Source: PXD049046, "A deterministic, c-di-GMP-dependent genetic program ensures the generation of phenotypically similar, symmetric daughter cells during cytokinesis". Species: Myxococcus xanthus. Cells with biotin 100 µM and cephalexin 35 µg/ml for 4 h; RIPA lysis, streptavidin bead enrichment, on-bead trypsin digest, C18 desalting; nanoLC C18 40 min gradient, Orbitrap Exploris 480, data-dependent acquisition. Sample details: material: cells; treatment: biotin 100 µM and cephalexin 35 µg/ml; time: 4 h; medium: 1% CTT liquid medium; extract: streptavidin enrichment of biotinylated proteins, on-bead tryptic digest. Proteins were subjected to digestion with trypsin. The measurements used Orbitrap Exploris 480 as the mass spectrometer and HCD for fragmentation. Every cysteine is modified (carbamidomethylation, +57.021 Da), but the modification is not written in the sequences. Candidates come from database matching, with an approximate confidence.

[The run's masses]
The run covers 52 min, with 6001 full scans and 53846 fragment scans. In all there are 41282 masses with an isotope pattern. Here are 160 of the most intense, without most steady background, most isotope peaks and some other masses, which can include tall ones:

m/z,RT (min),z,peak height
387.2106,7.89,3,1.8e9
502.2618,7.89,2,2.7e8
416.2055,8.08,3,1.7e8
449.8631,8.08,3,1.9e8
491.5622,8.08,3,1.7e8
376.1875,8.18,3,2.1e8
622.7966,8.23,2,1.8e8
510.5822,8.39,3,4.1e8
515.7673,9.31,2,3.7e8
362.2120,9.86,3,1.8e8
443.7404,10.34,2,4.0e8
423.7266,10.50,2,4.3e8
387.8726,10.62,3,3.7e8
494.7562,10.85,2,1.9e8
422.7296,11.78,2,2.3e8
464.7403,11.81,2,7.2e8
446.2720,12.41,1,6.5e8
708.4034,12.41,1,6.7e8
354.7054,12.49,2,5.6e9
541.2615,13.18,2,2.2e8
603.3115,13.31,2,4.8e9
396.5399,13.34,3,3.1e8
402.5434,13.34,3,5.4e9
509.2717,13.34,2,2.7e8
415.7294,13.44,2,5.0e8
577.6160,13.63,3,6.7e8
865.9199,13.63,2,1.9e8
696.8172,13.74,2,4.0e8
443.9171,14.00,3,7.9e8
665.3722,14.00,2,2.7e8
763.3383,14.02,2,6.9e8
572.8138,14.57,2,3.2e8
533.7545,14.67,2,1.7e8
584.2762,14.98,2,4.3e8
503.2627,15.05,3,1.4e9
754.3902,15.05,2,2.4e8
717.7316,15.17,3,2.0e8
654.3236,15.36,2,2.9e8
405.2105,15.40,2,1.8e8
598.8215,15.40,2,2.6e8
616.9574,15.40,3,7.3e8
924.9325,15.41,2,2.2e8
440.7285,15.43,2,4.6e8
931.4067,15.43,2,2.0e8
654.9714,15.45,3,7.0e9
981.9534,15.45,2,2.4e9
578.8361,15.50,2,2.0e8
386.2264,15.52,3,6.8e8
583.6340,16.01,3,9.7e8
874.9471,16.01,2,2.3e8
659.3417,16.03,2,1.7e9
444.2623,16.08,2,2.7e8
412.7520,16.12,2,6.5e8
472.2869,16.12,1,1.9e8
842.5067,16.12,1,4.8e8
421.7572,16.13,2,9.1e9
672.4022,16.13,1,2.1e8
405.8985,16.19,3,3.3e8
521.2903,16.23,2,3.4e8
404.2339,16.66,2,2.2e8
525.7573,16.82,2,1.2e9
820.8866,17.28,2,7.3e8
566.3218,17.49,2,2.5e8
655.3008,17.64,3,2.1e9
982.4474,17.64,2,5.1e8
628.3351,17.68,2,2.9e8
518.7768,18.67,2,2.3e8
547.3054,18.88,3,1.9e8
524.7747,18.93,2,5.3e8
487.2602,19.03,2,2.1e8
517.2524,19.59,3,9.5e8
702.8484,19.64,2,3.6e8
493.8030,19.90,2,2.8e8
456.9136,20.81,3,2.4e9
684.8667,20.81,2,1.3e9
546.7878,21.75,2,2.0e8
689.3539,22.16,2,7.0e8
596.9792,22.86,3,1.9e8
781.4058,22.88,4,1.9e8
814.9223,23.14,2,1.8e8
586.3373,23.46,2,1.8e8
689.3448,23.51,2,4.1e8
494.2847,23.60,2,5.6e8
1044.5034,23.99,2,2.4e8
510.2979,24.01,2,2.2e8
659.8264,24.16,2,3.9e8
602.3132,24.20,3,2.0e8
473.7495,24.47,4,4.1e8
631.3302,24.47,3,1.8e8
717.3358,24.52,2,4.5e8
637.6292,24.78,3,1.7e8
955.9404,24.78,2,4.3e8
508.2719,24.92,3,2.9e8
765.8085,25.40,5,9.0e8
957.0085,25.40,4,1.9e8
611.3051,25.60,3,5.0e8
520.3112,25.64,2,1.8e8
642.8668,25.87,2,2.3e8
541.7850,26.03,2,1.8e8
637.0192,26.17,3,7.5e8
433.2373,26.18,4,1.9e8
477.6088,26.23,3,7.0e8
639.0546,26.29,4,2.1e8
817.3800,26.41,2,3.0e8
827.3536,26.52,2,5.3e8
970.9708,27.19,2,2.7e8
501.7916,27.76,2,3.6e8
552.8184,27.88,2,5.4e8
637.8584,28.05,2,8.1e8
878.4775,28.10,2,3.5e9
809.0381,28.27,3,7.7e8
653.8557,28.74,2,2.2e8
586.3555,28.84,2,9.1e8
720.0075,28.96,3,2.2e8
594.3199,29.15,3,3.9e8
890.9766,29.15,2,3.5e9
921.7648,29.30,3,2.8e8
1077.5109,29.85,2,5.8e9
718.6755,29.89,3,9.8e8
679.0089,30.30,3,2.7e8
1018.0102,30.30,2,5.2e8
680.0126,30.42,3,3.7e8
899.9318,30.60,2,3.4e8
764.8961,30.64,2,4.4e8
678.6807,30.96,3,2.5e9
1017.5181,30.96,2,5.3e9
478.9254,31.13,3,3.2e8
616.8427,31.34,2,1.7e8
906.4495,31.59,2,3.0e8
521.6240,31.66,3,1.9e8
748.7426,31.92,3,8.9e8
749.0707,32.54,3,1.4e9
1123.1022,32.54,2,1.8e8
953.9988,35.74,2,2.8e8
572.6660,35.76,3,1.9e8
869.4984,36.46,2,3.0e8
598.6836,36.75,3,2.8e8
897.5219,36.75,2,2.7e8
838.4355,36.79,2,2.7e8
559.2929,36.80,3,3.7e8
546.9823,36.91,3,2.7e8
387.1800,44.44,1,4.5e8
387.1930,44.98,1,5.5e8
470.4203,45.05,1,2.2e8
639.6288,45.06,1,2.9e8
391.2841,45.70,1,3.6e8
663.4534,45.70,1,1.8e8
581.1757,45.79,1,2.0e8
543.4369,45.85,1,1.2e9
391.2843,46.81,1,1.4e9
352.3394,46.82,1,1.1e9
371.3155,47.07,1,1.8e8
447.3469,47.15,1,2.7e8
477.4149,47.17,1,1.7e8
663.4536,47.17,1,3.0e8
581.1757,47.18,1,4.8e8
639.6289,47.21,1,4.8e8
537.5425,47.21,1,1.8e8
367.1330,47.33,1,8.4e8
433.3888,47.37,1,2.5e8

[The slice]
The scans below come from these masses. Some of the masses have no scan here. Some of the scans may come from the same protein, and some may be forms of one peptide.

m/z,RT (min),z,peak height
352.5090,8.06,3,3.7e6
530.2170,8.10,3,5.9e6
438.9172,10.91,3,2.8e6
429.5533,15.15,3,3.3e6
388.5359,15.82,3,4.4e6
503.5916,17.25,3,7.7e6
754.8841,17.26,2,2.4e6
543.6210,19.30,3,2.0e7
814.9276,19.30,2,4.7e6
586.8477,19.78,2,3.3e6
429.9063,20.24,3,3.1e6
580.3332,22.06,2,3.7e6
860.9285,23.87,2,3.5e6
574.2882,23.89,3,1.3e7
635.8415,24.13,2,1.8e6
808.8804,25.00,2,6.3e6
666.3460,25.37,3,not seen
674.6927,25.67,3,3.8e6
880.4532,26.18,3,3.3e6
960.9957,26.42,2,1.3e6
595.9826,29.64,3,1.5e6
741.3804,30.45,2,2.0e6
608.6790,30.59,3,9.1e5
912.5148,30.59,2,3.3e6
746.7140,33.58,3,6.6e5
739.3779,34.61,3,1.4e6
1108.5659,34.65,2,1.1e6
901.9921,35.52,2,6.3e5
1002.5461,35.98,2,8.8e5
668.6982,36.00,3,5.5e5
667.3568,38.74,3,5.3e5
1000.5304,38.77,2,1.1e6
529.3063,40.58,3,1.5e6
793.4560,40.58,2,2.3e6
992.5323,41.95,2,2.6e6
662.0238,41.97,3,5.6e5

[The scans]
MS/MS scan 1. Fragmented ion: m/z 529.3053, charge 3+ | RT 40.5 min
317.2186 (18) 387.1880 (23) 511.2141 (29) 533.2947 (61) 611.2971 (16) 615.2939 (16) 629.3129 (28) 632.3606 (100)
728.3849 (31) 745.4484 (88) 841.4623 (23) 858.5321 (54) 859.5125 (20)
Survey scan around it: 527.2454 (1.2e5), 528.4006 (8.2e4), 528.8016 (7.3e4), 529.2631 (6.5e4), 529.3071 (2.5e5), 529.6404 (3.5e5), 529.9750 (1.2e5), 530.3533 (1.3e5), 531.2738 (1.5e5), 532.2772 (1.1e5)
Peptide: LAEDSLVILVSEAVK
Estimated confidence: probable
From: Immunity MXAN-0049 protein domain-containing protein (MXAN_2099, Q1DAJ6)
Peak assignments: 317.22 (y3), 387.19 (VSEA internal), 533.29 (y5), 611.30 (b6-H2O), 629.31 (b6), 632.36 (y6), 728.38 (b7), 745.45 (y7), 841.46 (b8), 858.53 (y8)

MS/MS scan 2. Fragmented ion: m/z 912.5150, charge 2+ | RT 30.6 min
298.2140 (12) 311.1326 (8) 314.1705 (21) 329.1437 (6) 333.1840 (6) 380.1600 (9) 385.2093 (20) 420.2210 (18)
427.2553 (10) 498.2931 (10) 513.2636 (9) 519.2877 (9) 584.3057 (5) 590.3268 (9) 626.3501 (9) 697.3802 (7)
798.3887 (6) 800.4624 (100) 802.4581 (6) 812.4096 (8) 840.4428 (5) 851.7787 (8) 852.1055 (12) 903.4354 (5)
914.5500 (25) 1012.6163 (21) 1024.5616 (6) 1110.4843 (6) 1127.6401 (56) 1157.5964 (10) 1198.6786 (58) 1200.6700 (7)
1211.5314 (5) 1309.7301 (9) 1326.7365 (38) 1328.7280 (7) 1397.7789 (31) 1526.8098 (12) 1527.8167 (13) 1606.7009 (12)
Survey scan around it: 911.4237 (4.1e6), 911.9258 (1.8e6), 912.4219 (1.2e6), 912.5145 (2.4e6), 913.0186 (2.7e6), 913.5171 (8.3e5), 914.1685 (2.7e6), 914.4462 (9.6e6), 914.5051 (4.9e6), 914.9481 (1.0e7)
Peptide: LAIEAQADVLPLAVSGTR
Estimated confidence: confident
From: 1-acyl-sn-glycerol-3-phosphate acyltransferase (MXAN_3969, Q1D5C4)
Peak assignments: 298.21 (b3), 311.13 (EAQ-H2O internal), 314.17 (AIE internal), 329.14 (EAQ internal), 333.18 (y3), 385.21 (AIEA internal), 420.22 (y4), 427.26 (b4), 498.29 (b5), 519.29 (y5), 590.33 (y6), 626.35 (b6), 697.38 (b7), 800.46 (y8), 812.41 (b8), 1012.62 (y10), 1024.56 (b10), 1127.64 (y11), 1198.68 (y12), 1309.73 (y13-NH3), 1326.74 (y13), 1397.78 (y14), 1526.81 (y15), 1527.82 (y15 M+1)

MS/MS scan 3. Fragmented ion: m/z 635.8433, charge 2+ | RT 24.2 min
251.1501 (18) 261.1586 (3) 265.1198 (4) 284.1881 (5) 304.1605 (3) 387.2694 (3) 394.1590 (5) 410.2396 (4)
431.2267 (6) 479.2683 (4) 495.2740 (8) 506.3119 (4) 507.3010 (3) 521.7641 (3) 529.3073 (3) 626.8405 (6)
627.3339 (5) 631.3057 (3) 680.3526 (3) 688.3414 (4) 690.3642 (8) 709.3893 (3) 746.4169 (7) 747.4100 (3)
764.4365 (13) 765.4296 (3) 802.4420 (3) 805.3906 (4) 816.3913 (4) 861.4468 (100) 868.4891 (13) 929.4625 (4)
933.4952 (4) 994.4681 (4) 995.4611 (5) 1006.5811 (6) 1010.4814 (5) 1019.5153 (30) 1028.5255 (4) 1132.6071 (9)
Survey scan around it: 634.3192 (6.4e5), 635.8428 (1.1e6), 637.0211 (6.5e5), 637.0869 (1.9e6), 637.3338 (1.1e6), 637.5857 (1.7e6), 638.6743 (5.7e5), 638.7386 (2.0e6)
Peptide: (-17.03)-QGLKPEEFIAR
Estimated confidence: probable
From: Methionine--tRNA ligase (metG, Q1D8K2)
Peak assignments: 261.16 (FI internal), 265.12 (b3-NH3), 410.24 (b4), 431.23 (y7++), 495.27 (y8++), 506.31 (y4), 626.84 (precursor-H2O++), 627.33 (precursor-NH3++), 861.45 (y7)
Likely also present: HISGEPFDVLR, 2+, precursor 635.34. Ions: 251.15 (b2), 387.27 (y3), 746.42 (y6), 1019.52 (y9), 1132.61 (y10)

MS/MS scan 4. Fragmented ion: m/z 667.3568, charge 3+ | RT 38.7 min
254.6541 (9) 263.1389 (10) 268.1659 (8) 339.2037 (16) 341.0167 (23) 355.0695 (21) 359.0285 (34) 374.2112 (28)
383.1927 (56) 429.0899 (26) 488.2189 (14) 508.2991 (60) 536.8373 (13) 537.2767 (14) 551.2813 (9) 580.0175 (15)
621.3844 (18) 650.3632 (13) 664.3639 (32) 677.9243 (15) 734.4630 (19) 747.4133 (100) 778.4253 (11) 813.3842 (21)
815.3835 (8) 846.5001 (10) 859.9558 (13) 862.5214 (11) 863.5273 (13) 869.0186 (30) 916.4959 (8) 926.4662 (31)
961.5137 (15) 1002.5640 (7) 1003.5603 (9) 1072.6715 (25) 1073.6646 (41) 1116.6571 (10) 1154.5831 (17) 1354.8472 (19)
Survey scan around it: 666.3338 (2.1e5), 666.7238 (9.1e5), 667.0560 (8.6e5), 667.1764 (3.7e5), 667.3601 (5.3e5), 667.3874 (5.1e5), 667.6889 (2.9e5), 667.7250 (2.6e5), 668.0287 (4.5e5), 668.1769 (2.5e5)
Peptide: SGPVM(+15.99)PDLIIDVPLFSQR
Estimated confidence: probable
From: Immunity MXAN-0049 protein domain-containing protein (MXAN_2099, Q1DAJ6)
Peak assignments: 374.21 (y6++), 488.22 (b5), 537.28 (y4), 650.36 (y5), 747.41 (y6), 813.38 (b8), 926.47 (b9), 961.51 (y8), 1154.58 (b11)

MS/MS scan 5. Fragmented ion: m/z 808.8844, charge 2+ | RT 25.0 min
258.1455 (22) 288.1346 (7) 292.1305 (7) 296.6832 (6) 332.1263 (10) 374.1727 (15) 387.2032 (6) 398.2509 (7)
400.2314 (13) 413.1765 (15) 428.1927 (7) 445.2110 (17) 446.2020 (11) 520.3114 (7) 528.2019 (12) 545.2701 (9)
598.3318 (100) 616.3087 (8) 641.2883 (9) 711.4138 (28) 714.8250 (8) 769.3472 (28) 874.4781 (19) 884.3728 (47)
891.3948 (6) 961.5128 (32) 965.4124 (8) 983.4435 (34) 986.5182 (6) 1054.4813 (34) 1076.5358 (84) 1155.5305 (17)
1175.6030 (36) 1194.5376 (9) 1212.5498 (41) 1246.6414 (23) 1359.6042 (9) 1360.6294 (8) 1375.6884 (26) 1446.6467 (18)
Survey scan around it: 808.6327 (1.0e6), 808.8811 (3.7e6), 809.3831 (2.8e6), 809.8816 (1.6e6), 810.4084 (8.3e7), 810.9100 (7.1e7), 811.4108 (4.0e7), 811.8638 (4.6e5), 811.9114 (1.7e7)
Peptide: no reliable match

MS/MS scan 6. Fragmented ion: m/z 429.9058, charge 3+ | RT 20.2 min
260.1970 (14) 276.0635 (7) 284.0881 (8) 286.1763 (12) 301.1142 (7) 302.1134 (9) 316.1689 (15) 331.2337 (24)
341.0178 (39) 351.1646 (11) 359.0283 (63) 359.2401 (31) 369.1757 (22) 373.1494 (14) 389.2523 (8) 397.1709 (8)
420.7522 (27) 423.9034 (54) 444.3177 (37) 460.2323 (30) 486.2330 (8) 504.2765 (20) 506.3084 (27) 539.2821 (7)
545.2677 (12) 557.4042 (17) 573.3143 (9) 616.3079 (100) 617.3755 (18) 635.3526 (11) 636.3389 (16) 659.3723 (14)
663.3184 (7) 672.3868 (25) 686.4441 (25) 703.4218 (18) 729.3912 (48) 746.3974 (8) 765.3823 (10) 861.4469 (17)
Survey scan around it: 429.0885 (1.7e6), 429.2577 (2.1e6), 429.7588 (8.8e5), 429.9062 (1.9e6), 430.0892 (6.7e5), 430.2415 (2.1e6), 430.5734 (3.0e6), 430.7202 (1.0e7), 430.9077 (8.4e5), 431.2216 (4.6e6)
Peptide: QGLKPEEFIAR
Estimated confidence: probable
From: Methionine--tRNA ligase (metG, Q1D8K2)
Peak assignments: 359.24 (y3), 423.90 (precursor-H2O+++), 506.31 (y4), 635.35 (y5), 636.34 (b6-NH3), 746.40 (y6-H2O), 765.38 (b7-NH3), 861.45 (y7)
Likely also present: GNELLALK, 2+, precursor 429.26. Ions: 260.20 (y2), 301.11 (b3), 331.23 (y3), 444.32 (y4), 557.40 (y5), 686.44 (y6)

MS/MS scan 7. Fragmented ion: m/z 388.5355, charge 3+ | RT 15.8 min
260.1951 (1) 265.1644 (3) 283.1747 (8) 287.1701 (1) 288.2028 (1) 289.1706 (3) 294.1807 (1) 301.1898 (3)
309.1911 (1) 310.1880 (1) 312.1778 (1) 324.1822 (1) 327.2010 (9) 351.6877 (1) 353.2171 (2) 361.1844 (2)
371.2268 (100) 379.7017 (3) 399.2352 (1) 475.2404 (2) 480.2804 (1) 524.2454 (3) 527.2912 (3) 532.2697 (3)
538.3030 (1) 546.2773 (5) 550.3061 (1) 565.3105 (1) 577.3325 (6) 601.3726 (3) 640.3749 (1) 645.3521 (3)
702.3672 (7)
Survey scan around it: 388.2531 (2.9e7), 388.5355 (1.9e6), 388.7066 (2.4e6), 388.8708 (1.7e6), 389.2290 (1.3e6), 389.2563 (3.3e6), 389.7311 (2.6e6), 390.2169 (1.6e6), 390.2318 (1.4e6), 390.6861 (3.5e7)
Peptide: FSGGIGVAYHR
Estimated confidence: probable
From: Ribonucleoside-diphosphate reductase (MXAN_5057, Q1D2B1)
Peak assignments: 312.18 (y2), 351.69 (y6++), 475.24 (y3), 546.28 (y4), 645.35 (y5), 702.37 (y6)
Likely also present: RLEQLYEGR, 3+, precursor 388.54. Ions: 361.18 (y3), 399.24 (b3), 524.25 (y4), 527.29 (b4), 640.37 (b5)

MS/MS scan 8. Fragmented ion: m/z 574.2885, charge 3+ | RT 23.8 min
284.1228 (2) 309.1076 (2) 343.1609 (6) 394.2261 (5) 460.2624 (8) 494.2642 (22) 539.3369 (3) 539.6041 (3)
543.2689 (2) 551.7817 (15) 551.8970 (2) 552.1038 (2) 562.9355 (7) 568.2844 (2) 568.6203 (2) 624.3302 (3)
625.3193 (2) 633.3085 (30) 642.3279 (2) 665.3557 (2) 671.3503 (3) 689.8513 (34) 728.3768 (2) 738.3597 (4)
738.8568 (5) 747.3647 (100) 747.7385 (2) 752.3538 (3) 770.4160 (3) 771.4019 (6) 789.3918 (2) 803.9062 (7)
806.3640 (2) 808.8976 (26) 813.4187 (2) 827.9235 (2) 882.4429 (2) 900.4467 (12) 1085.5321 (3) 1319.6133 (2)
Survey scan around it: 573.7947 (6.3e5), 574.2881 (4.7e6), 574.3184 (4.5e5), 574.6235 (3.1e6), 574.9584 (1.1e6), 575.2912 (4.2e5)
Peptide: NLDLYDAEVIDRER
Estimated confidence: confident
From: Immunity MXAN-0049 protein domain-containing protein (MXAN_2099, Q1DAJ6)
Peak assignments: 343.16 (b3), 394.23 (y6++), 460.26 (y3), 494.26 (y8++), 543.27 (y9-NH3++), 551.78 (y9++), 568.28 (precursor-H2O+++), 568.62 (precursor-H2O+++ M+1), 633.31 (y10++), 671.35 (y5-NH3), 689.85 (y11++), 738.36 (y12-H2O++), 738.86 (y12-NH3++), 747.36 (y12++), 770.42 (y6-NH3), 803.91 (y13++)

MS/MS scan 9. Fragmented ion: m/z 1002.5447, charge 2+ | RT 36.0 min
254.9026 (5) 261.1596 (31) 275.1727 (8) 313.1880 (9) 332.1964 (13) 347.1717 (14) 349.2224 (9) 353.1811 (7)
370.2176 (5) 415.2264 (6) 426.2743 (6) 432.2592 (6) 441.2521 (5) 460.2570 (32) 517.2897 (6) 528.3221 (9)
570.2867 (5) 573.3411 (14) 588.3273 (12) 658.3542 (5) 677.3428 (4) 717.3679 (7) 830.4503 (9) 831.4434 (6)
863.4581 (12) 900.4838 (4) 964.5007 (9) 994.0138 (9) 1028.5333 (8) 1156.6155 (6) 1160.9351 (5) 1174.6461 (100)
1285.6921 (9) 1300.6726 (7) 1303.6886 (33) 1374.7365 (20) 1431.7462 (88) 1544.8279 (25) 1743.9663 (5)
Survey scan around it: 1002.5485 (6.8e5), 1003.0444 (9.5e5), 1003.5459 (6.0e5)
Peptide: LFAQLGAEPLTFQALEGAK
Estimated confidence: confident
From: Methionine--tRNA ligase (metG, Q1D8K2)
Peak assignments: 261.16 (b2), 275.17 (y3), 313.19 (AQL internal), 332.20 (b3), 347.17 (FAQ internal), 432.26 (a4), 460.26 (b4), 517.29 (y5), 573.34 (b5), 588.33 (y6), 658.35 (PLTFQA internal), 830.45 (b8), 863.46 (y8), 964.50 (y9), 994.01 (precursor-NH3++), 1156.62 (y11-H2O), 1174.65 (y11), 1285.69 (y12-H2O), 1303.69 (y12), 1374.74 (y13), 1431.75 (y14), 1544.83 (y15)

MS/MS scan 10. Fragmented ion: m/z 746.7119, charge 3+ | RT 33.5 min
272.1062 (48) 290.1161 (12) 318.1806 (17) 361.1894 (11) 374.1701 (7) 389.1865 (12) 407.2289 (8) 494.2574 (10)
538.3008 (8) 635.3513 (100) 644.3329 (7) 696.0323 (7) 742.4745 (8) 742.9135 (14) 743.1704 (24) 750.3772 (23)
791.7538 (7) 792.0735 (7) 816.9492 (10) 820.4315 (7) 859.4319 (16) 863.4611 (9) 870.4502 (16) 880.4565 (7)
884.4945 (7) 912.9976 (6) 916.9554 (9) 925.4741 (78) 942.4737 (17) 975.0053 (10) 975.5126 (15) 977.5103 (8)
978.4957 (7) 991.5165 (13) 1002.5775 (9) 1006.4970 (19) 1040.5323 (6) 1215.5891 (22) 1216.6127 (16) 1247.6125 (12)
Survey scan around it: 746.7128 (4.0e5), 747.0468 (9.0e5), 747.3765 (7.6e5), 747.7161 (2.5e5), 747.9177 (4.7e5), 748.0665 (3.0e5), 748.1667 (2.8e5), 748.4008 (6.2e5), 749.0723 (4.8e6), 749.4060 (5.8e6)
Peptide: GTMVPVRDYLDQLDPSYLR
Estimated confidence: probable
From: Methionine--tRNA ligase (metG, Q1D8K2)
Peak assignments: 272.11 (b3-H2O), 290.12 (b3), 318.18 (y5++), 361.19 (a4), 389.19 (b4), 538.30 (y4), 635.35 (y5), 750.38 (y6), 863.46 (y7), 916.96 (y15-NH3++), 925.47 (y15++), 975.01 (y16++), 975.51 (y16++ M+1), 991.52 (y8), 1040.53 (y17++), 1247.61 (b11)

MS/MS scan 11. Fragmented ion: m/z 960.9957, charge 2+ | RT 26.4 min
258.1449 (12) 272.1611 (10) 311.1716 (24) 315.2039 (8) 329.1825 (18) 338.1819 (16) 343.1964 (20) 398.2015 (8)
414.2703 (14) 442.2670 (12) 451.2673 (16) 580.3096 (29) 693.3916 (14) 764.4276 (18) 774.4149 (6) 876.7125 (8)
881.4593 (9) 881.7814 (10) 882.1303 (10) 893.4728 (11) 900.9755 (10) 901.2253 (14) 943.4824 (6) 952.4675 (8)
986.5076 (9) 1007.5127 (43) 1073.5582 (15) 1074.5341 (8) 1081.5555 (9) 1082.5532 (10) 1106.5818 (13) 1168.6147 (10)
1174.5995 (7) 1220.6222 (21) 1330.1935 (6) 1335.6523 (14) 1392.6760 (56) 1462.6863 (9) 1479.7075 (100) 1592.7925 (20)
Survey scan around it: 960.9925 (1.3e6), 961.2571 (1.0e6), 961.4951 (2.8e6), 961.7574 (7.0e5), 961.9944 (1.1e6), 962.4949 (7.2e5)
Peptide: VASALSGDNVNEAIELYR
Estimated confidence: probable
From: Ribonucleoside-diphosphate reductase (MXAN_5057, Q1D2B1)
Peak assignments: 258.14 (b3), 272.16 (SAL internal), 311.17 (b4-H2O), 329.18 (b4), 338.18 (y2), 343.20 (ASAL internal), 414.27 (a5), 442.27 (b5), 451.27 (y3), 580.31 (y4), 693.39 (y5), 764.43 (y6), 893.47 (y7), 952.47 (precursor-NH3++), 1007.51 (y8), 1106.58 (y9), 1220.62 (y10), 1335.65 (y11), 1392.68 (y12), 1462.69 (y13-NH3), 1479.71 (y13), 1592.79 (y14)

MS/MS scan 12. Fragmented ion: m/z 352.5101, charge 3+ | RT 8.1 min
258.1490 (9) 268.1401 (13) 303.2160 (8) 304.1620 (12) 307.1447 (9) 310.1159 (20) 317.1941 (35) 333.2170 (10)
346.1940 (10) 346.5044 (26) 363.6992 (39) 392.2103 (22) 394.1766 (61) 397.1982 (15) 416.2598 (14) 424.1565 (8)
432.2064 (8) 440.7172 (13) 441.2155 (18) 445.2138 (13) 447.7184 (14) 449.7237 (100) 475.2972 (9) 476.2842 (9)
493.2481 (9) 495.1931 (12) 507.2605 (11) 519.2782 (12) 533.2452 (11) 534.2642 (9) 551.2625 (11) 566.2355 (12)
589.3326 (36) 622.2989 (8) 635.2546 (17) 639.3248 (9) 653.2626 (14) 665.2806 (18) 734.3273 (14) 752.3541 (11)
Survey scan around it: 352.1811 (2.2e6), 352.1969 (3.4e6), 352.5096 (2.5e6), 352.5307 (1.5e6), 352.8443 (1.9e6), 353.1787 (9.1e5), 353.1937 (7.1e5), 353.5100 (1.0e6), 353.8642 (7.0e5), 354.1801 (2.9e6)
Peptide: EKTYSHYK
Estimated confidence: probable
From: Immunity MXAN-0049 protein domain-containing protein (MXAN_2099, Q1DAJ6)
Peak assignments: 258.15 (b2), 346.50 (precursor-H2O+++), 534.26 (y4)

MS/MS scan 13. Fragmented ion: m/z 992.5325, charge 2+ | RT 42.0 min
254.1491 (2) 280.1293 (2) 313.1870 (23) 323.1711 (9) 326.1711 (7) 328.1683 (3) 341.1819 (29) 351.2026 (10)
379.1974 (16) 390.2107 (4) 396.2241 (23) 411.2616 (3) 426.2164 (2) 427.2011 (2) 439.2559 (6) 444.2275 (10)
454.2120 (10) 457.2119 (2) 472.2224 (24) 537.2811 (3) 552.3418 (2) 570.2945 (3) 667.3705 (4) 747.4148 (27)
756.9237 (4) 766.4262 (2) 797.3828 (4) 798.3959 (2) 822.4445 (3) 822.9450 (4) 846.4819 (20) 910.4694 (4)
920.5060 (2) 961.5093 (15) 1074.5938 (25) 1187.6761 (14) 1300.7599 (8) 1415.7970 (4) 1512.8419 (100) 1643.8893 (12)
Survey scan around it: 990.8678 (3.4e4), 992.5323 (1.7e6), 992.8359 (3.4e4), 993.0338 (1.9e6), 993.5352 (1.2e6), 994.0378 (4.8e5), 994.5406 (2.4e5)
Relative to scan 4, this peptide measures about 16.00 Da lighter. Recurring here: scan 4's y4, y6 and y8. Shifted by that mass: that scan's b5 to 472.22, b8 to 797.38, b9 to 910.47.
Peptide: SGPVMPDLIIDVPLFSQR
Estimated confidence: confident
From: Immunity MXAN-0049 protein domain-containing protein (MXAN_2099, Q1DAJ6)
Peak assignments: 254.15 (GPV internal), 313.19 (a4), 323.17 (b4-H2O), 326.17 (PDL internal), 328.17 (PVM internal), 341.18 (b4), 390.21 (y3), 439.26 (PDLI internal), 444.23 (a5), 454.21 (b5-H2O), 457.21 (MPDL internal), 472.22 (b5), 537.28 (y4), 552.34 (PDLII internal), 667.37 (PDLIID internal), 747.41 (y6), 756.92 (y13++), 797.38 (b8), 822.44 (y14++), 822.95 (y14++ M+1), 846.48 (y7), 910.47 (b9), 920.51 (y16++), 961.51 (y8), 1074.59 (y9), 1187.68 (y10), 1300.76 (y11), 1415.80 (y12), 1512.84 (y13), 1643.89 (y14)

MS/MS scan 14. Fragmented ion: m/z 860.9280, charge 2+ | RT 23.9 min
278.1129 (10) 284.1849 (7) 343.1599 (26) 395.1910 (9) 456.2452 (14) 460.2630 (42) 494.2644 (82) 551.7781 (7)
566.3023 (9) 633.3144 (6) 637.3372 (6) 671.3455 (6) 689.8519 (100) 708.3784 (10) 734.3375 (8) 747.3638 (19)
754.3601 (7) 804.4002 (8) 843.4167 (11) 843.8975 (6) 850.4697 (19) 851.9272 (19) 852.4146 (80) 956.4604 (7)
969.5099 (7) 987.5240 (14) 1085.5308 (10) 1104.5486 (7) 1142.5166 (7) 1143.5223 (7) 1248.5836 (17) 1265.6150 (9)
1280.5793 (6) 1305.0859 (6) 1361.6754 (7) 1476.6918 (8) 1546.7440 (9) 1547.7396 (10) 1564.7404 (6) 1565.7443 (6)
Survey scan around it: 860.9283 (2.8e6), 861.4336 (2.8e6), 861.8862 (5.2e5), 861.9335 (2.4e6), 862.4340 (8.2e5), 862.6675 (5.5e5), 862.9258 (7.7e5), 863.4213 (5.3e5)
Same neutral mass as scan 8, in a different charge state and at about the same time. The peaks in common include that scan's b3, y3, y8++, y9++, y10++, y11++ and y12++.
Peptide: NLDLYDAEVIDRER
Estimated confidence: confident
From: Immunity MXAN-0049 protein domain-containing protein (MXAN_2099, Q1DAJ6)
Peak assignments: 343.16 (b3), 456.25 (b4), 460.26 (y3), 494.26 (y8++), 551.78 (y9++), 633.31 (y10++), 671.35 (y5-NH3), 689.85 (y11++), 734.34 (b6), 747.36 (y12++), 851.93 (precursor-H2O++), 852.41 (precursor-NH3++), 969.51 (y8-H2O), 987.52 (y8), 1085.53 (y9-NH3), 1248.58 (y10-NH3), 1265.62 (y10), 1361.68 (y11-NH3), 1476.69 (y12-NH3), 1546.74 (b13), 1547.74 (b13 M+1)

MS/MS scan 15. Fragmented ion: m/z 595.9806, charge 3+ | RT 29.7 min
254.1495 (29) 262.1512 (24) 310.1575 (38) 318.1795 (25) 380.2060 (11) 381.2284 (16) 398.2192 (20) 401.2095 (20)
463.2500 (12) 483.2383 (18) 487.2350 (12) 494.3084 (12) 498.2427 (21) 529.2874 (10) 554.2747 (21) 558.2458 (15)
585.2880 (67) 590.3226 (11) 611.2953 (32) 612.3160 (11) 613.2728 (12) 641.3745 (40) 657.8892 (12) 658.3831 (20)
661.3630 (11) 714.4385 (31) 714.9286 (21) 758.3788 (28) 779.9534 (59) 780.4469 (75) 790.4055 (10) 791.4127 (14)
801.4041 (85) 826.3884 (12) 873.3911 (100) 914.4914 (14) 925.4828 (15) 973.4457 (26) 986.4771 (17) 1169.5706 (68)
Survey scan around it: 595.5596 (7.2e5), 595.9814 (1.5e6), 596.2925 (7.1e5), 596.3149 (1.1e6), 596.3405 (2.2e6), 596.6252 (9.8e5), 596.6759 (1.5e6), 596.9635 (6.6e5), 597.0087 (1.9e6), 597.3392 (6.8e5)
Peptide: VTAVFVPVFNVDGHER
Estimated confidence: probable
From: Peptidase M14 (BHS09_04970, A0AAE6FWU6)
Peak assignments: 254.15 (b3-H2O), 318.18 (AVF internal), 487.24 (y8++), 498.24 (y4), 585.29 (y10++), 613.27 (y5), 826.39 (y7), 973.45 (y8), 1169.57 (y10)

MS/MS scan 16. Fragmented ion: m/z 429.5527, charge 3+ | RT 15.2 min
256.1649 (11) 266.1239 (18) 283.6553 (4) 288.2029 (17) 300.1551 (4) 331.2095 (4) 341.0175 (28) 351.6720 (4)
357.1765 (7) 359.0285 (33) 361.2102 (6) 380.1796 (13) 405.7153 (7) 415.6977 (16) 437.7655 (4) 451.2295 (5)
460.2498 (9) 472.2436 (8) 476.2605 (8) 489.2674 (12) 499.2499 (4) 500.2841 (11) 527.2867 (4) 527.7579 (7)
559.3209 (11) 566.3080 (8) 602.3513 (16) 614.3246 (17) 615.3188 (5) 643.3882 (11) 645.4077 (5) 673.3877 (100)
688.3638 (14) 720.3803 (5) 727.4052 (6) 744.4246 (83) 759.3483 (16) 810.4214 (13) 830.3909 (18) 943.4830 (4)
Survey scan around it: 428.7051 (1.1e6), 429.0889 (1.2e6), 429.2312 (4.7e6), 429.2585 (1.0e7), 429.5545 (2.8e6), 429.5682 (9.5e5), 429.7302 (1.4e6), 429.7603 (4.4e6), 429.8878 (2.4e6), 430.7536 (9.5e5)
Peptide: LTELAGGGHFER
Estimated confidence: probable
From: Nucleotide-binding protein MXAN_6564 (MXAN_6564, Q1CY37)
Peak assignments: 351.67 (y6++), 380.18 (y7++), 415.70 (y8++), 451.23 (y3), 472.24 (y9++), 527.76 (y10-H2O++), 759.35 (y7), 830.39 (y8), 943.48 (y9)
Likely also present: IAALQDVK, 2+, precursor 429.26. Ions: 256.16 (b3), 361.21 (y3), 489.27 (y4), 602.35 (y5), 673.39 (y6), 744.42 (y7)

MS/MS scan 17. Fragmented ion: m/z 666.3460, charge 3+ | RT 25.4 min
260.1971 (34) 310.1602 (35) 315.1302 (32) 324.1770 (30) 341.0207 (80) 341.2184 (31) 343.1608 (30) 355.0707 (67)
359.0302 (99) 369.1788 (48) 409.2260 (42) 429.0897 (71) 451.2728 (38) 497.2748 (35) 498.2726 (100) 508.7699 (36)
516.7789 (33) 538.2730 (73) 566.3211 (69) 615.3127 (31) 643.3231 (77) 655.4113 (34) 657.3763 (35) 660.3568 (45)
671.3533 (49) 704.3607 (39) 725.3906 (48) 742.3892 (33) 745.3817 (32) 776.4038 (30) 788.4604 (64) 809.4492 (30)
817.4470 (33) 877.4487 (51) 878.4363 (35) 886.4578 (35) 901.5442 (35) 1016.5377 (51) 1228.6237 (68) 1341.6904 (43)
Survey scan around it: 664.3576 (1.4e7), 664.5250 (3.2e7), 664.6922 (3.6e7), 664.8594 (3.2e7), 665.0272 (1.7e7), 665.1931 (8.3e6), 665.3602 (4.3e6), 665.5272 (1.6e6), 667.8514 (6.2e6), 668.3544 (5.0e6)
Peptide: ELADQVIDSSTLNVHDLK
Estimated confidence: possible
From: Nucleotide-binding protein MXAN_6564 (MXAN_6564, Q1CY37), if the peptide is right
Peak assignments: 260.20 (y2), 671.35 (y12++), 725.39 (y6), 776.40 (y14-NH3++), 1228.62 (y11), 1341.69 (y12)

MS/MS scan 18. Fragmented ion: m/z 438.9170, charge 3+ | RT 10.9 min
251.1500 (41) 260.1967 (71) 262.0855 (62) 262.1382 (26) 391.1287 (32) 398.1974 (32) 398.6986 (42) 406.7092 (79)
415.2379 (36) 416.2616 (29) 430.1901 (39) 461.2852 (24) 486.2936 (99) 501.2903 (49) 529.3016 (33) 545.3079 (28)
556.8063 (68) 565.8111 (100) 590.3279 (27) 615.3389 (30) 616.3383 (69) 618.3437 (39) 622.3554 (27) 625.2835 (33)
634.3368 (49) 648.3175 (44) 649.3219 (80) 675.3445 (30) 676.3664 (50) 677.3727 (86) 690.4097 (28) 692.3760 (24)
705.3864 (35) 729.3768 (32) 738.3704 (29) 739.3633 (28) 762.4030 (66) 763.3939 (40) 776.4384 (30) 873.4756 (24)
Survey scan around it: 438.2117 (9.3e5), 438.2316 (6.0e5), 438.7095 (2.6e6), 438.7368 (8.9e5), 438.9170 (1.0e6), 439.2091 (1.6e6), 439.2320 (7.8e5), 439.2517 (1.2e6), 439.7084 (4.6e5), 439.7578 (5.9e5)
Peptide: ALEKEKAELQR
Estimated confidence: confident
From: Flagellar assembly protein FliH (BHS09_11725, A0A4Y6DEC4)
Peak assignments: 415.24 (y10+++), 416.26 (y3), 501.29 (y8++), 545.31 (y4), 556.81 (y9-H2O++), 565.81 (y9++), 616.34 (y5), 622.36 (y10++), 873.48 (y7)
Likely also present: M(+15.99)NEPEIK, 2+, precursor 438.71. Ions: 260.20 (y2), 262.09 (b2), 391.13 (b3), 486.29 (y4), 615.34 (y5), 729.38 (y6)

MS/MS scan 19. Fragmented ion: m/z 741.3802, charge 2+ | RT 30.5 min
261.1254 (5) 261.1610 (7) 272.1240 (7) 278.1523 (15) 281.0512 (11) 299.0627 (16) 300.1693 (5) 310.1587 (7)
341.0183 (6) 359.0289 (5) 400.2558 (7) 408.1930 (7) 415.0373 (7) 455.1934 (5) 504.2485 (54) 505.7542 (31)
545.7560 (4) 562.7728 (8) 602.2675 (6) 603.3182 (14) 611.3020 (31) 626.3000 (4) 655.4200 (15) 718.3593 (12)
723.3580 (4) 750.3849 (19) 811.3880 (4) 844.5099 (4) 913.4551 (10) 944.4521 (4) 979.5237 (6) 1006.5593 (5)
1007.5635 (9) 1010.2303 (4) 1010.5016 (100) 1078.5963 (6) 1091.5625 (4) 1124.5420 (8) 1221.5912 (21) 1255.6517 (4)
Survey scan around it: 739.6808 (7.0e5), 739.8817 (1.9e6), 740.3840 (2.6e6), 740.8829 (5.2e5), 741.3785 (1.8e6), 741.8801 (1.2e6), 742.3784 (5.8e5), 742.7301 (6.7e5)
Peptide: FLPNPYFVPEMK
Estimated confidence: confident
From: Nucleotide-binding protein MXAN_6564 (MXAN_6564, Q1CY37)
Peak assignments: 261.13 (y2-NH3), 261.16 (b2), 278.15 (y2), 408.19 (PYF internal), 504.25 (y4), 505.75 (y8++), 562.77 (y9++), 603.32 (y5), 611.30 (y10++), 718.36 (PNPYFV internal), 750.38 (y6), 913.46 (y7), 1010.50 (y8), 1124.54 (y9), 1221.59 (y10)

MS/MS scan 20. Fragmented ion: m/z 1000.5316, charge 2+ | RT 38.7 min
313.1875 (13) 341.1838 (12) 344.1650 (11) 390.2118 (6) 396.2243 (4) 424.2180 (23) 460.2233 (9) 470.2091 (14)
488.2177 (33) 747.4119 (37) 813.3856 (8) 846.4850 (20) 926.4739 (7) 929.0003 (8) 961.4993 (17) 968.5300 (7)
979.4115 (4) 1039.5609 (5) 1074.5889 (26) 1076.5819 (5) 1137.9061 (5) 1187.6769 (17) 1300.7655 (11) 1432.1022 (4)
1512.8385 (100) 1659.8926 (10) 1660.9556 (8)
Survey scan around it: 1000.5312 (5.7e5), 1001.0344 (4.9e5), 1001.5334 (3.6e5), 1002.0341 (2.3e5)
Same neutral mass as scan 4, at another charge and at about the same time. The peaks in common include that scan's b5, b8, b9, y6 and y8.
Peptide: SGPVM(+15.99)PDLIIDVPLFSQR
Estimated confidence: confident
From: Immunity MXAN-0049 protein domain-containing protein (MXAN_2099, Q1DAJ6)
Peak assignments: 313.19 (a4), 341.18 (b4), 344.17 (PVM(+15.99) internal), 390.21 (y3), 424.22 (b5-CH4SO), 460.22 (a5), 470.21 (b5-H2O), 488.22 (b5), 747.41 (y6), 813.39 (b8), 846.49 (y7), 926.47 (b9), 961.50 (y8), 968.53 (precursor-CH4SO++), 1039.56 (b10), 1074.59 (y9), 1187.68 (y10), 1300.77 (y11), 1512.84 (y13), 1659.89 (y14)

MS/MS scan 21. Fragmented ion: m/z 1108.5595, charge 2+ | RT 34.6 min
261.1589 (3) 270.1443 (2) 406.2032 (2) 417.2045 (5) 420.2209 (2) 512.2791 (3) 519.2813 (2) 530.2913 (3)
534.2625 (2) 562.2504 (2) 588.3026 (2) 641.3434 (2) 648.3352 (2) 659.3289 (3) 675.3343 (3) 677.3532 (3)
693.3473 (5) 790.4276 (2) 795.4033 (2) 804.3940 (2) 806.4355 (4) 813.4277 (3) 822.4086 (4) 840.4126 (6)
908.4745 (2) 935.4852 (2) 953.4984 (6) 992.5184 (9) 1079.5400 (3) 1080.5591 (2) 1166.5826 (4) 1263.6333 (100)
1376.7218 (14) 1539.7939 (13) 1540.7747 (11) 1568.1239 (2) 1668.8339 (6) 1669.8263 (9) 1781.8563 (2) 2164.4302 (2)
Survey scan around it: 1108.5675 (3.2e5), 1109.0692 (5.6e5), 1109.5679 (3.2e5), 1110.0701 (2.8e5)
Peptide: LFSSLEYLPSSPTLFNSGTR
Estimated confidence: probable
From: Ribonucleoside-diphosphate reductase (MXAN_5057, Q1D2B1)
Peak assignments: 261.16 (b2), 420.22 (y4), 519.28 (LEYL internal), 530.29 (b5-H2O), 534.26 (y5), 677.35 (b6), 822.41 (b7-H2O), 840.41 (b7), 935.49 (b8-H2O), 953.50 (b8), 992.52 (y9), 1079.54 (y10), 1166.58 (y11), 1263.63 (y12), 1376.72 (y13), 1539.79 (y14), 1668.83 (y15), 1669.83 (y15 M+1)

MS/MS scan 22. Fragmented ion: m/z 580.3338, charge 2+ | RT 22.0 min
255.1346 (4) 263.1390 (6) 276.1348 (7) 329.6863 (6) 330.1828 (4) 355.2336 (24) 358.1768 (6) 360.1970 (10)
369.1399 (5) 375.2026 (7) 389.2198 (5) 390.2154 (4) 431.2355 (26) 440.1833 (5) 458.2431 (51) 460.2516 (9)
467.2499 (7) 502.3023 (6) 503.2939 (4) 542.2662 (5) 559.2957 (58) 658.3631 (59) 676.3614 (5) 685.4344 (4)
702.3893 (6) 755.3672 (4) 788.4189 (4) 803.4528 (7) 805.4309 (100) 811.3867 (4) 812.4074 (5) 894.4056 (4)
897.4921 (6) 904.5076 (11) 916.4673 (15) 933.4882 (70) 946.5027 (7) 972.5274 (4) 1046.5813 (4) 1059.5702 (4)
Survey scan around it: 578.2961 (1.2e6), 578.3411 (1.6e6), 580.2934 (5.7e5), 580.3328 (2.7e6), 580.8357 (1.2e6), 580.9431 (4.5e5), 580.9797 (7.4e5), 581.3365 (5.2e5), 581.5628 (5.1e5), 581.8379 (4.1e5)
Peptide: LLQFVQANAR
Estimated confidence: confident
From: Ribonucleoside-diphosphate reductase (MXAN_5057, Q1D2B1)
Peak assignments: 276.13 (QF internal), 329.69 (y6++), 355.23 (b3), 360.20 (y3), 375.20 (QFV internal), 389.22 (LQF internal), 431.24 (y4), 467.25 (y8++), 502.30 (b4), 542.27 (y5-NH3), 559.30 (y5), 658.36 (y6), 805.43 (y7), 897.49 (b8-NH3), 916.47 (y8-NH3), 933.49 (y8), 1046.58 (y9)

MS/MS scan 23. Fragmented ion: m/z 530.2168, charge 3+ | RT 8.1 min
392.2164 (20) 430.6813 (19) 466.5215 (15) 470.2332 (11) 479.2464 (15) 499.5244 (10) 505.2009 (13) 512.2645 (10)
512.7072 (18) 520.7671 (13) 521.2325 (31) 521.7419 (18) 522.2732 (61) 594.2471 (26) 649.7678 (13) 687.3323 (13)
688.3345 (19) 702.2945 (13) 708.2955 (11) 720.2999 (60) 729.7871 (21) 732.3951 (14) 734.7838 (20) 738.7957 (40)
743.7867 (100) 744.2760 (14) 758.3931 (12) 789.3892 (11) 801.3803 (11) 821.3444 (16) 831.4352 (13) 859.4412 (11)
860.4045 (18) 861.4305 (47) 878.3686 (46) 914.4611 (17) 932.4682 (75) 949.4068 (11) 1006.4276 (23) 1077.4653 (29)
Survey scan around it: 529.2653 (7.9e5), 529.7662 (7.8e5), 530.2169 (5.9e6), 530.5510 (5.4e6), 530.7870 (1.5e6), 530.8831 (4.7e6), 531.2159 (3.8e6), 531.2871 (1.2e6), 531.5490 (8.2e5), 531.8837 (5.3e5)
Peptide: ASDQYGDACEKCGK
Estimated confidence: possible
From: Methionine--tRNA ligase (metG, Q1D8K2), if the peptide is right
Peak assignments: 512.71 (y9++), 594.25 (y10++), 649.77 (y11-NH3++), 1006.43 (y9-H2O)

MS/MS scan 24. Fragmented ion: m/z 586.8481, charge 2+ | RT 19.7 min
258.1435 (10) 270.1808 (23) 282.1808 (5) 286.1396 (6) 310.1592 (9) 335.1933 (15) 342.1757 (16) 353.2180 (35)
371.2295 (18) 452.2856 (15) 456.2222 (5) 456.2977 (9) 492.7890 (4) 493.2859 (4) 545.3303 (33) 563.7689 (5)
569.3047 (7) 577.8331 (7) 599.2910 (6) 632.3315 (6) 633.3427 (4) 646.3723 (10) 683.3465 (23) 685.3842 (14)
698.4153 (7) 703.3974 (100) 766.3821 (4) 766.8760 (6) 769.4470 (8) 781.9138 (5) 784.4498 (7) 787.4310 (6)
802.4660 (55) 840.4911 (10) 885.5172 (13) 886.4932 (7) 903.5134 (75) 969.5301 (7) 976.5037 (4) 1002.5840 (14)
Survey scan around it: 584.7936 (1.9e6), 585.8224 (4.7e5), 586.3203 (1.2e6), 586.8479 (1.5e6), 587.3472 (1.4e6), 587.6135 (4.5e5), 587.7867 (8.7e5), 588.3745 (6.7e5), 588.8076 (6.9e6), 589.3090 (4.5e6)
Peptide: GLVTVGTPISTK
Estimated confidence: confident
From: 1-acyl-sn-glycerol-3-phosphate acyltransferase (MXAN_3969, Q1D5C4)
Peak assignments: 258.14 (TVG internal), 270.18 (b3), 335.19 (y3), 353.22 (b4-H2O), 371.23 (b4), 452.29 (b5-H2O), 492.79 (y10-H2O++), 493.29 (y10-NH3++), 545.33 (y5), 577.83 (precursor-H2O++), 646.37 (y6), 685.38 (y7-H2O), 703.40 (y7), 784.45 (y8-H2O), 802.47 (y8), 886.49 (y9-NH3), 903.51 (y9), 1002.58 (y10)

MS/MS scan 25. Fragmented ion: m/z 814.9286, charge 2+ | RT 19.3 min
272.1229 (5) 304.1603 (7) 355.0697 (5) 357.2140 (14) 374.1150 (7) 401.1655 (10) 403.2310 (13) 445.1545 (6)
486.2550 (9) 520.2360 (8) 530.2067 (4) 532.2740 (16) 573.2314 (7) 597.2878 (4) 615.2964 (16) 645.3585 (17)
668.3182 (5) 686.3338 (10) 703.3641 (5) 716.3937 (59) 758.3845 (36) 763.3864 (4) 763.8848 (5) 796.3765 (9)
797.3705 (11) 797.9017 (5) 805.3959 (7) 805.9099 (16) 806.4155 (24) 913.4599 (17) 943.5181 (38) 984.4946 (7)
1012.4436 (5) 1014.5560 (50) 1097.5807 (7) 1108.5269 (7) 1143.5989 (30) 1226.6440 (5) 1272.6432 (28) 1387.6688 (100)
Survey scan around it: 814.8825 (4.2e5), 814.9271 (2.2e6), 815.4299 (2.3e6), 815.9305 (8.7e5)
Peptide: LKDEEAQVALEVER
Estimated confidence: confident
From: Flagellar assembly protein FliH (BHS09_11725, A0A4Y6DEC4)
Peak assignments: 304.16 (y2), 357.21 (b3), 403.23 (y3), 445.15 (DEEA internal), 486.26 (b4), 532.27 (y4), 597.29 (b5-H2O), 615.30 (b5), 645.36 (y5), 668.32 (b6-H2O), 686.33 (b6), 716.39 (y6), 758.38 (y13++), 796.38 (b7-H2O), 797.37 (b7-NH3), 806.42 (precursor-NH3++), 913.46 (b8), 943.52 (y8), 984.49 (b9), 1014.56 (y9), 1097.58 (b10), 1143.60 (y10), 1272.64 (y11), 1387.67 (y12)

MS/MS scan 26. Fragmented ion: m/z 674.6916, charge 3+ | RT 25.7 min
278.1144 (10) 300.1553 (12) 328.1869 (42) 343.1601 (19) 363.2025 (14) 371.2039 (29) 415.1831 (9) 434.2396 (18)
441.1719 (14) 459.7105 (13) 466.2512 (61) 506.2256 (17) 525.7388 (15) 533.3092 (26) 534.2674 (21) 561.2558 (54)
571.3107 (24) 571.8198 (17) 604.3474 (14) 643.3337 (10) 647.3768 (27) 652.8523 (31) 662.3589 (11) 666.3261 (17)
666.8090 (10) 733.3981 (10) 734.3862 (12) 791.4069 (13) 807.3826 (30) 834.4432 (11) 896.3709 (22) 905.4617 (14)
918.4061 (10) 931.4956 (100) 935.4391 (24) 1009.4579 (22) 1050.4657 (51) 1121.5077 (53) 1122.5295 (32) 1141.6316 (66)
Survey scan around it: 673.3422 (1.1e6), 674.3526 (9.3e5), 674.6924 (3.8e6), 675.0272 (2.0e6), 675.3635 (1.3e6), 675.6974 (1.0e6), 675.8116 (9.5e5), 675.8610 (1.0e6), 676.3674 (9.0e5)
Peptide: VIDLNYYPIPTAASSNKR
Estimated confidence: confident
From: Ribonucleoside-diphosphate reductase (MXAN_5057, Q1D2B1)
Peak assignments: 328.19 (b3), 343.16 (DLN internal), 466.25 (y9++), 506.23 (DLNY internal), 652.85 (y12++), 662.36 (y6), 733.40 (y7), 734.39 (y13++), 791.41 (y14++), 834.44 (y8), 905.46 (y16++), 931.50 (y9), 1141.63 (y11)

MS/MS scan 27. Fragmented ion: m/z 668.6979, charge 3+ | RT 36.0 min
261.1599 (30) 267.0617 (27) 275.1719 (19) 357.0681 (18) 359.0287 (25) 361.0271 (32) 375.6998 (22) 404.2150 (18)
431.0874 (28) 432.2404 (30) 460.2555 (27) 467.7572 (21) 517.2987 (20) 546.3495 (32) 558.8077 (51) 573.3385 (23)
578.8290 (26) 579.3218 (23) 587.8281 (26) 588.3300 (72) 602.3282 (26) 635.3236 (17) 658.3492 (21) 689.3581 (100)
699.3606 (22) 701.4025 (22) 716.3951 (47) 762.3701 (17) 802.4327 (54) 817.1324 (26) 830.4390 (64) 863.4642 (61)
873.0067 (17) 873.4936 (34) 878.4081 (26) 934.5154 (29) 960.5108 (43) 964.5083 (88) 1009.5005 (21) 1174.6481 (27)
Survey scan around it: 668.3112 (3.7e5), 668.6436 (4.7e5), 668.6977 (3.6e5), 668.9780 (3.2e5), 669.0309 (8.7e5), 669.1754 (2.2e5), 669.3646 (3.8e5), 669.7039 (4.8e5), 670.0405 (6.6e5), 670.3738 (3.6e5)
Same neutral mass as scan 9, in a different charge state and at about the same time. Recurring here: scan 9's b5, b8, y3, y5, y6, y8, y9 and y11.
Peptide: LFAQLGAEPLTFQALEGAK
Estimated confidence: confident
From: Methionine--tRNA ligase (metG, Q1D8K2)
Peak assignments: 261.16 (b2), 275.17 (y3), 404.22 (y4), 460.26 (b4), 517.30 (y5), 573.34 (b5), 587.83 (y11++), 588.33 (y6), 701.40 (b7), 716.40 (y7), 830.44 (b8), 863.46 (y8), 964.51 (y9), 1174.65 (y11)

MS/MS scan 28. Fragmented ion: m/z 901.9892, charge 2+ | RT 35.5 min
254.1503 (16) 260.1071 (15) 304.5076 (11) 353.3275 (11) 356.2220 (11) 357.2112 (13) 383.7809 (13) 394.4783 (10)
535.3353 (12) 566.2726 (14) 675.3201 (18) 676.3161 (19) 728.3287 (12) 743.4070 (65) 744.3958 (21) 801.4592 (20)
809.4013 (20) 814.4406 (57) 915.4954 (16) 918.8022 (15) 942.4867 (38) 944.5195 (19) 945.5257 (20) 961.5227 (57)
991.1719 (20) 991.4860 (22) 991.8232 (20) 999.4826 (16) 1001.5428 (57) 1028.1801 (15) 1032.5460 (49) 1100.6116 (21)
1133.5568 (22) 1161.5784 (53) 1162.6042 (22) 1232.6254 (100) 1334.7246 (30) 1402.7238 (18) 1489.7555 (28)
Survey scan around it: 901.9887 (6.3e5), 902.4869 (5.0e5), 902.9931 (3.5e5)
Peptide: TIVSGIAEAFAPEALTGR
Estimated confidence: probable
From: Methionine--tRNA ligase (metG, Q1D8K2)
Peak assignments: 357.21 (IVSG internal), 743.41 (y7), 814.44 (y8), 961.52 (y9), 1032.55 (y10), 1161.58 (y11), 1232.63 (y12), 1402.72 (y14), 1489.76 (y15)

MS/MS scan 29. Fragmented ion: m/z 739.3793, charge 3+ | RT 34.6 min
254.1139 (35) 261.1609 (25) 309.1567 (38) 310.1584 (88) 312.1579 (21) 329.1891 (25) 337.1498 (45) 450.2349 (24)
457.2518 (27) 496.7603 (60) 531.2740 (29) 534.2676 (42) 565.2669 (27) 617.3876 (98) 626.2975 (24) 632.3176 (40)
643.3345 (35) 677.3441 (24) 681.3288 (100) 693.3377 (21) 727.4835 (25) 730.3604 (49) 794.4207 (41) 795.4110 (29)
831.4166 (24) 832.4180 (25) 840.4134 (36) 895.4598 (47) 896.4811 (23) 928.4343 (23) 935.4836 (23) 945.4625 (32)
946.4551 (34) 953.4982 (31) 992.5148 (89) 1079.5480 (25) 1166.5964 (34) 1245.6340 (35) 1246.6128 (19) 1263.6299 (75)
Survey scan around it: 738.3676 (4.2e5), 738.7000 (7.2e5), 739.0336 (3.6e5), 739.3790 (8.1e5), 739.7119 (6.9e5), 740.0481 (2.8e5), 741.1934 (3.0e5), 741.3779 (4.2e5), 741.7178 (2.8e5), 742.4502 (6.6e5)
Same neutral mass as scan 21, in a different charge state and at about the same time. The peaks in common include that scan's b6, b7, b8, y5, y9, y10, y11 and y12.
Peptide: LFSSLEYLPSSPTLFNSGTR
Estimated confidence: confident
From: Ribonucleoside-diphosphate reductase (MXAN_5057, Q1D2B1)
Peak assignments: 261.16 (b2), 496.76 (y9++), 531.27 (y10-H2O++), 534.27 (y5), 632.32 (y12++), 677.34 (b6), 681.33 (y6), 794.42 (y7), 840.41 (b7), 895.46 (y8), 935.48 (b8-H2O), 953.50 (b8), 992.51 (y9), 1079.55 (y10), 1166.60 (y11), 1245.63 (y12-H2O), 1246.61 (y12-NH3), 1263.63 (y12)

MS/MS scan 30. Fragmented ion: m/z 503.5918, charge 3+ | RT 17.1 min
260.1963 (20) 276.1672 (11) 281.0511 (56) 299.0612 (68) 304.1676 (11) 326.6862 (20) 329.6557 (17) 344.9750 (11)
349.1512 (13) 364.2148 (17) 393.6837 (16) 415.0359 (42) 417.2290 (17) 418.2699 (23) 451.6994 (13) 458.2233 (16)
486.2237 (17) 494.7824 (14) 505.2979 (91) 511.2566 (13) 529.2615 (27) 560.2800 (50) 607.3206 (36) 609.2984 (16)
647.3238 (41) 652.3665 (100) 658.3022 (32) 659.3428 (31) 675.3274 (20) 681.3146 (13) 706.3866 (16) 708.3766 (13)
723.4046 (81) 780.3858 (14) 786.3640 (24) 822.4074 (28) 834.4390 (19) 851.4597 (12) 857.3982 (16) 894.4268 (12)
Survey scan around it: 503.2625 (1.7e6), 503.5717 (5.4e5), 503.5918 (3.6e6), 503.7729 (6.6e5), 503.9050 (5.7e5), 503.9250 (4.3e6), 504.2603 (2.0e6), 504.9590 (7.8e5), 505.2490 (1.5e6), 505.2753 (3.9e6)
Peptide: AKEEAEQAFSSAIK
Estimated confidence: confident
From: Flagellar assembly protein FliH (BHS09_11725, A0A4Y6DEC4)
Peak assignments: 260.20 (y2), 326.69 (y6++), 329.66 (b6++), 393.68 (b7++), 417.23 (y8-H2O++), 418.27 (y4), 458.22 (b4), 505.30 (y5), 529.26 (b5), 652.37 (y6), 658.30 (b6), 723.40 (y7), 786.36 (b7), 834.44 (y8-NH3), 851.46 (y8), 857.40 (b8)

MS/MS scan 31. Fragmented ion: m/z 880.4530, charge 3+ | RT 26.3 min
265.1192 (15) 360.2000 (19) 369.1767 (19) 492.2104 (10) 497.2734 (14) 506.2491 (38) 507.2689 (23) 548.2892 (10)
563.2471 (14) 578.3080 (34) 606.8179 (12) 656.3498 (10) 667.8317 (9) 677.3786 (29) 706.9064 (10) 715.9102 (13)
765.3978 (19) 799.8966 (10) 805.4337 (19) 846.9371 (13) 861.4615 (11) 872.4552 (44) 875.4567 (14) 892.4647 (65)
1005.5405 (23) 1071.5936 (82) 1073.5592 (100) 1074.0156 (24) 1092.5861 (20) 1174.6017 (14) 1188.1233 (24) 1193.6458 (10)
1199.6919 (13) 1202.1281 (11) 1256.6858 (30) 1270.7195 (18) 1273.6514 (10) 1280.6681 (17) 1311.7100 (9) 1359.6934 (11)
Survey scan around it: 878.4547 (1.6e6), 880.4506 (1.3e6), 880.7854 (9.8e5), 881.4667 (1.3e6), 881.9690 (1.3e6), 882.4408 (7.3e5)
Peptide: YTPASRPVSDLTASTSISQVAFGQR
Estimated confidence: confident
From: Type VI secretion system-associated protein (BHS09_23790, A0AAE6KU00)
Peak assignments: 265.12 (b2), 360.20 (y3), 507.27 (y4), 578.31 (y5), 667.83 (y13-NH3++), 677.38 (y6), 805.43 (y7), 872.46 (b8), 875.46 (y17-H2O++), 892.46 (y8), 1005.54 (y9), 1092.59 (y10), 1188.12 (y23++), 1193.65 (y11), 1280.67 (y12), 1359.69 (b13)

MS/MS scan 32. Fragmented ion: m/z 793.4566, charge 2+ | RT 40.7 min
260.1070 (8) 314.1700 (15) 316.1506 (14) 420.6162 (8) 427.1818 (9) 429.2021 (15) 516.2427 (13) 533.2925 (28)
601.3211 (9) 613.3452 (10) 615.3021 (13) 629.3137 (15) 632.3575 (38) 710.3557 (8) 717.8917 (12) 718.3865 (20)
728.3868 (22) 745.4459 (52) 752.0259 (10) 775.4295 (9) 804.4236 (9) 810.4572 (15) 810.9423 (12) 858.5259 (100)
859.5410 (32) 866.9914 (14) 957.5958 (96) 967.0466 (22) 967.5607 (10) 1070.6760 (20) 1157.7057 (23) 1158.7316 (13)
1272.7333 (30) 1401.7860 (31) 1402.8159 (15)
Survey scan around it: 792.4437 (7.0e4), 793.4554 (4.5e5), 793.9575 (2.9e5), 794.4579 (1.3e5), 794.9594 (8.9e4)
Same neutral mass as scan 1, in a different charge state and at about the same time. Recurring here: scan 1's b6, b7, y5, y6, y7 and y8.
Peptide: LAEDSLVILVSEAVK
Estimated confidence: confident
From: Immunity MXAN-0049 protein domain-containing protein (MXAN_2099, Q1DAJ6)
Peak assignments: 314.17 (b3), 316.15 (DSL internal), 429.20 (b4), 533.29 (y5), 601.32 (a6), 629.31 (b6), 632.36 (y6), 728.39 (b7), 745.45 (y7), 858.53 (y8), 957.60 (y9), 1070.68 (y10), 1157.71 (y11), 1272.73 (y12), 1401.79 (y13)

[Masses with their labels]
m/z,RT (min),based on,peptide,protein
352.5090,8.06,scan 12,EKTYSHYK,Immunity MXAN-0049 protein domain-containing protein (Q1DAJ6)
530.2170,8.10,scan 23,ASDQYGDACEKCGK (uncertain),"metG, if the peptide is right"
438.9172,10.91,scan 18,ALEKEKAELQR,Flagellar assembly protein FliH (A0A4Y6DEC4)
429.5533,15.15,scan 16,LTELAGGGHFER,MXAN_6564
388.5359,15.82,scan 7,FSGGIGVAYHR,Ribonucleoside-diphosphate reductase (Q1D2B1)
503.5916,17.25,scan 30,AKEEAEQAFSSAIK,Flagellar assembly protein FliH (A0A4Y6DEC4)
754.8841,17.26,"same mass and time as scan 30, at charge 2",AKEEAEQAFSSAIK,Flagellar assembly protein FliH (A0A4Y6DEC4)
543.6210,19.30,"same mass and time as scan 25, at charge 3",LKDEEAQVALEVER,Flagellar assembly protein FliH (A0A4Y6DEC4)
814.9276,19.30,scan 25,LKDEEAQVALEVER,Flagellar assembly protein FliH (A0A4Y6DEC4)
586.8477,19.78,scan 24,GLVTVGTPISTK,1-acyl-sn-glycerol-3-phosphate acyltransferase (Q1D5C4)
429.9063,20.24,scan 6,QGLKPEEFIAR,metG
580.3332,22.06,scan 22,LLQFVQANAR,Ribonucleoside-diphosphate reductase (Q1D2B1)
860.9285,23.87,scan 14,NLDLYDAEVIDRER,Immunity MXAN-0049 protein domain-containing protein (Q1DAJ6)
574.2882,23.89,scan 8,NLDLYDAEVIDRER,Immunity MXAN-0049 protein domain-containing protein (Q1DAJ6)
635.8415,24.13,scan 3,(-17.03)-QGLKPEEFIAR,metG
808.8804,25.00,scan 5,unassigned,-
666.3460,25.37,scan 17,ELADQVIDSSTLNVHDLK (uncertain),"MXAN_6564, if the peptide is right"
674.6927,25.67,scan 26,VIDLNYYPIPTAASSNKR,Ribonucleoside-diphosphate reductase (Q1D2B1)
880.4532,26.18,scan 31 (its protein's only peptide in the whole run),YTPASRPVSDLTASTSISQVAFGQR,Type VI secretion system-associated protein (A0AAE6KU00) (rests on one peptide)
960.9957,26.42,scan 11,VASALSGDNVNEAIELYR,Ribonucleoside-diphosphate reductase (Q1D2B1)
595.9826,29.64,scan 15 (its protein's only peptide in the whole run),VTAVFVPVFNVDGHER,Peptidase M14 (A0AAE6FWU6) (rests on one peptide)
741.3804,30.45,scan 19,FLPNPYFVPEMK,MXAN_6564
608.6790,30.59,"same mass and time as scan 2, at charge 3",LAIEAQADVLPLAVSGTR,1-acyl-sn-glycerol-3-phosphate acyltransferase (Q1D5C4)
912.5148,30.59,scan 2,LAIEAQADVLPLAVSGTR,1-acyl-sn-glycerol-3-phosphate acyltransferase (Q1D5C4)
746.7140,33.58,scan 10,GTMVPVRDYLDQLDPSYLR,metG
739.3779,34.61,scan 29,LFSSLEYLPSSPTLFNSGTR,Ribonucleoside-diphosphate reductase (Q1D2B1)
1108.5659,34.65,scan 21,LFSSLEYLPSSPTLFNSGTR,Ribonucleoside-diphosphate reductase (Q1D2B1)
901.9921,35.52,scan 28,TIVSGIAEAFAPEALTGR,metG
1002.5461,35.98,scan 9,LFAQLGAEPLTFQALEGAK,metG
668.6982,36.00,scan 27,LFAQLGAEPLTFQALEGAK,metG
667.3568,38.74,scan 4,SGPVM(+15.99)PDLIIDVPLFSQR,Immunity MXAN-0049 protein domain-containing protein (Q1DAJ6)
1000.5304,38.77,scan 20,SGPVM(+15.99)PDLIIDVPLFSQR,Immunity MXAN-0049 protein domain-containing protein (Q1DAJ6)
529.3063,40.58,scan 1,LAEDSLVILVSEAVK,Immunity MXAN-0049 protein domain-containing protein (Q1DAJ6)
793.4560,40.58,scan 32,LAEDSLVILVSEAVK,Immunity MXAN-0049 protein domain-containing protein (Q1DAJ6)
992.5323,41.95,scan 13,SGPVMPDLIIDVPLFSQR,Immunity MXAN-0049 protein domain-containing protein (Q1DAJ6)
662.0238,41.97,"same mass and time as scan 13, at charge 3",SGPVMPDLIIDVPLFSQR,Immunity MXAN-0049 protein domain-containing protein (Q1DAJ6)

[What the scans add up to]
- Scans 1, 4, 8, 12, 13, 14, 20 and 32: 4 peptides of Immunity MXAN-0049 protein domain-containing protein (MXAN_2099, Q1DAJ6). These scans cover residues 21-38, 50-71 and 118-132 of its 154 residues.
- Scans 2 and 24: 2 peptides of 1-acyl-sn-glycerol-3-phosphate acyltransferase (MXAN_3969, Q1D5C4). These scans cover residues 177-194 and 209-220 of its 263 residues.
- Scans 3, 6, 9, 10, 27 and 28: 4 peptides of Methionine--tRNA ligase (metG, Q1D8K2). These scans cover residues 63-73, 337-355, 502-520 and 639-656 of its 703 residues. Scan 23 may belong here too.
- Scans 7, 11, 21, 22, 26 and 29: 5 peptides of Ribonucleoside-diphosphate reductase (MXAN_5057, Q1D2B1). These scans cover residues 113-122, 169-206, 239-249 and 475-492 of its 785 residues.
- Scans 16 and 19: 2 peptides of Nucleotide-binding protein MXAN_6564 (MXAN_6564, Q1CY37). These scans cover residues 45-56 and 190-201 of its 287 residues. Scan 17 may belong here too.
- Scans 18, 25 and 30: 3 peptides of Flagellar assembly protein FliH (BHS09_11725, A0A4Y6DEC4). These scans cover residues 16-40 and 83-96 of its 162 residues.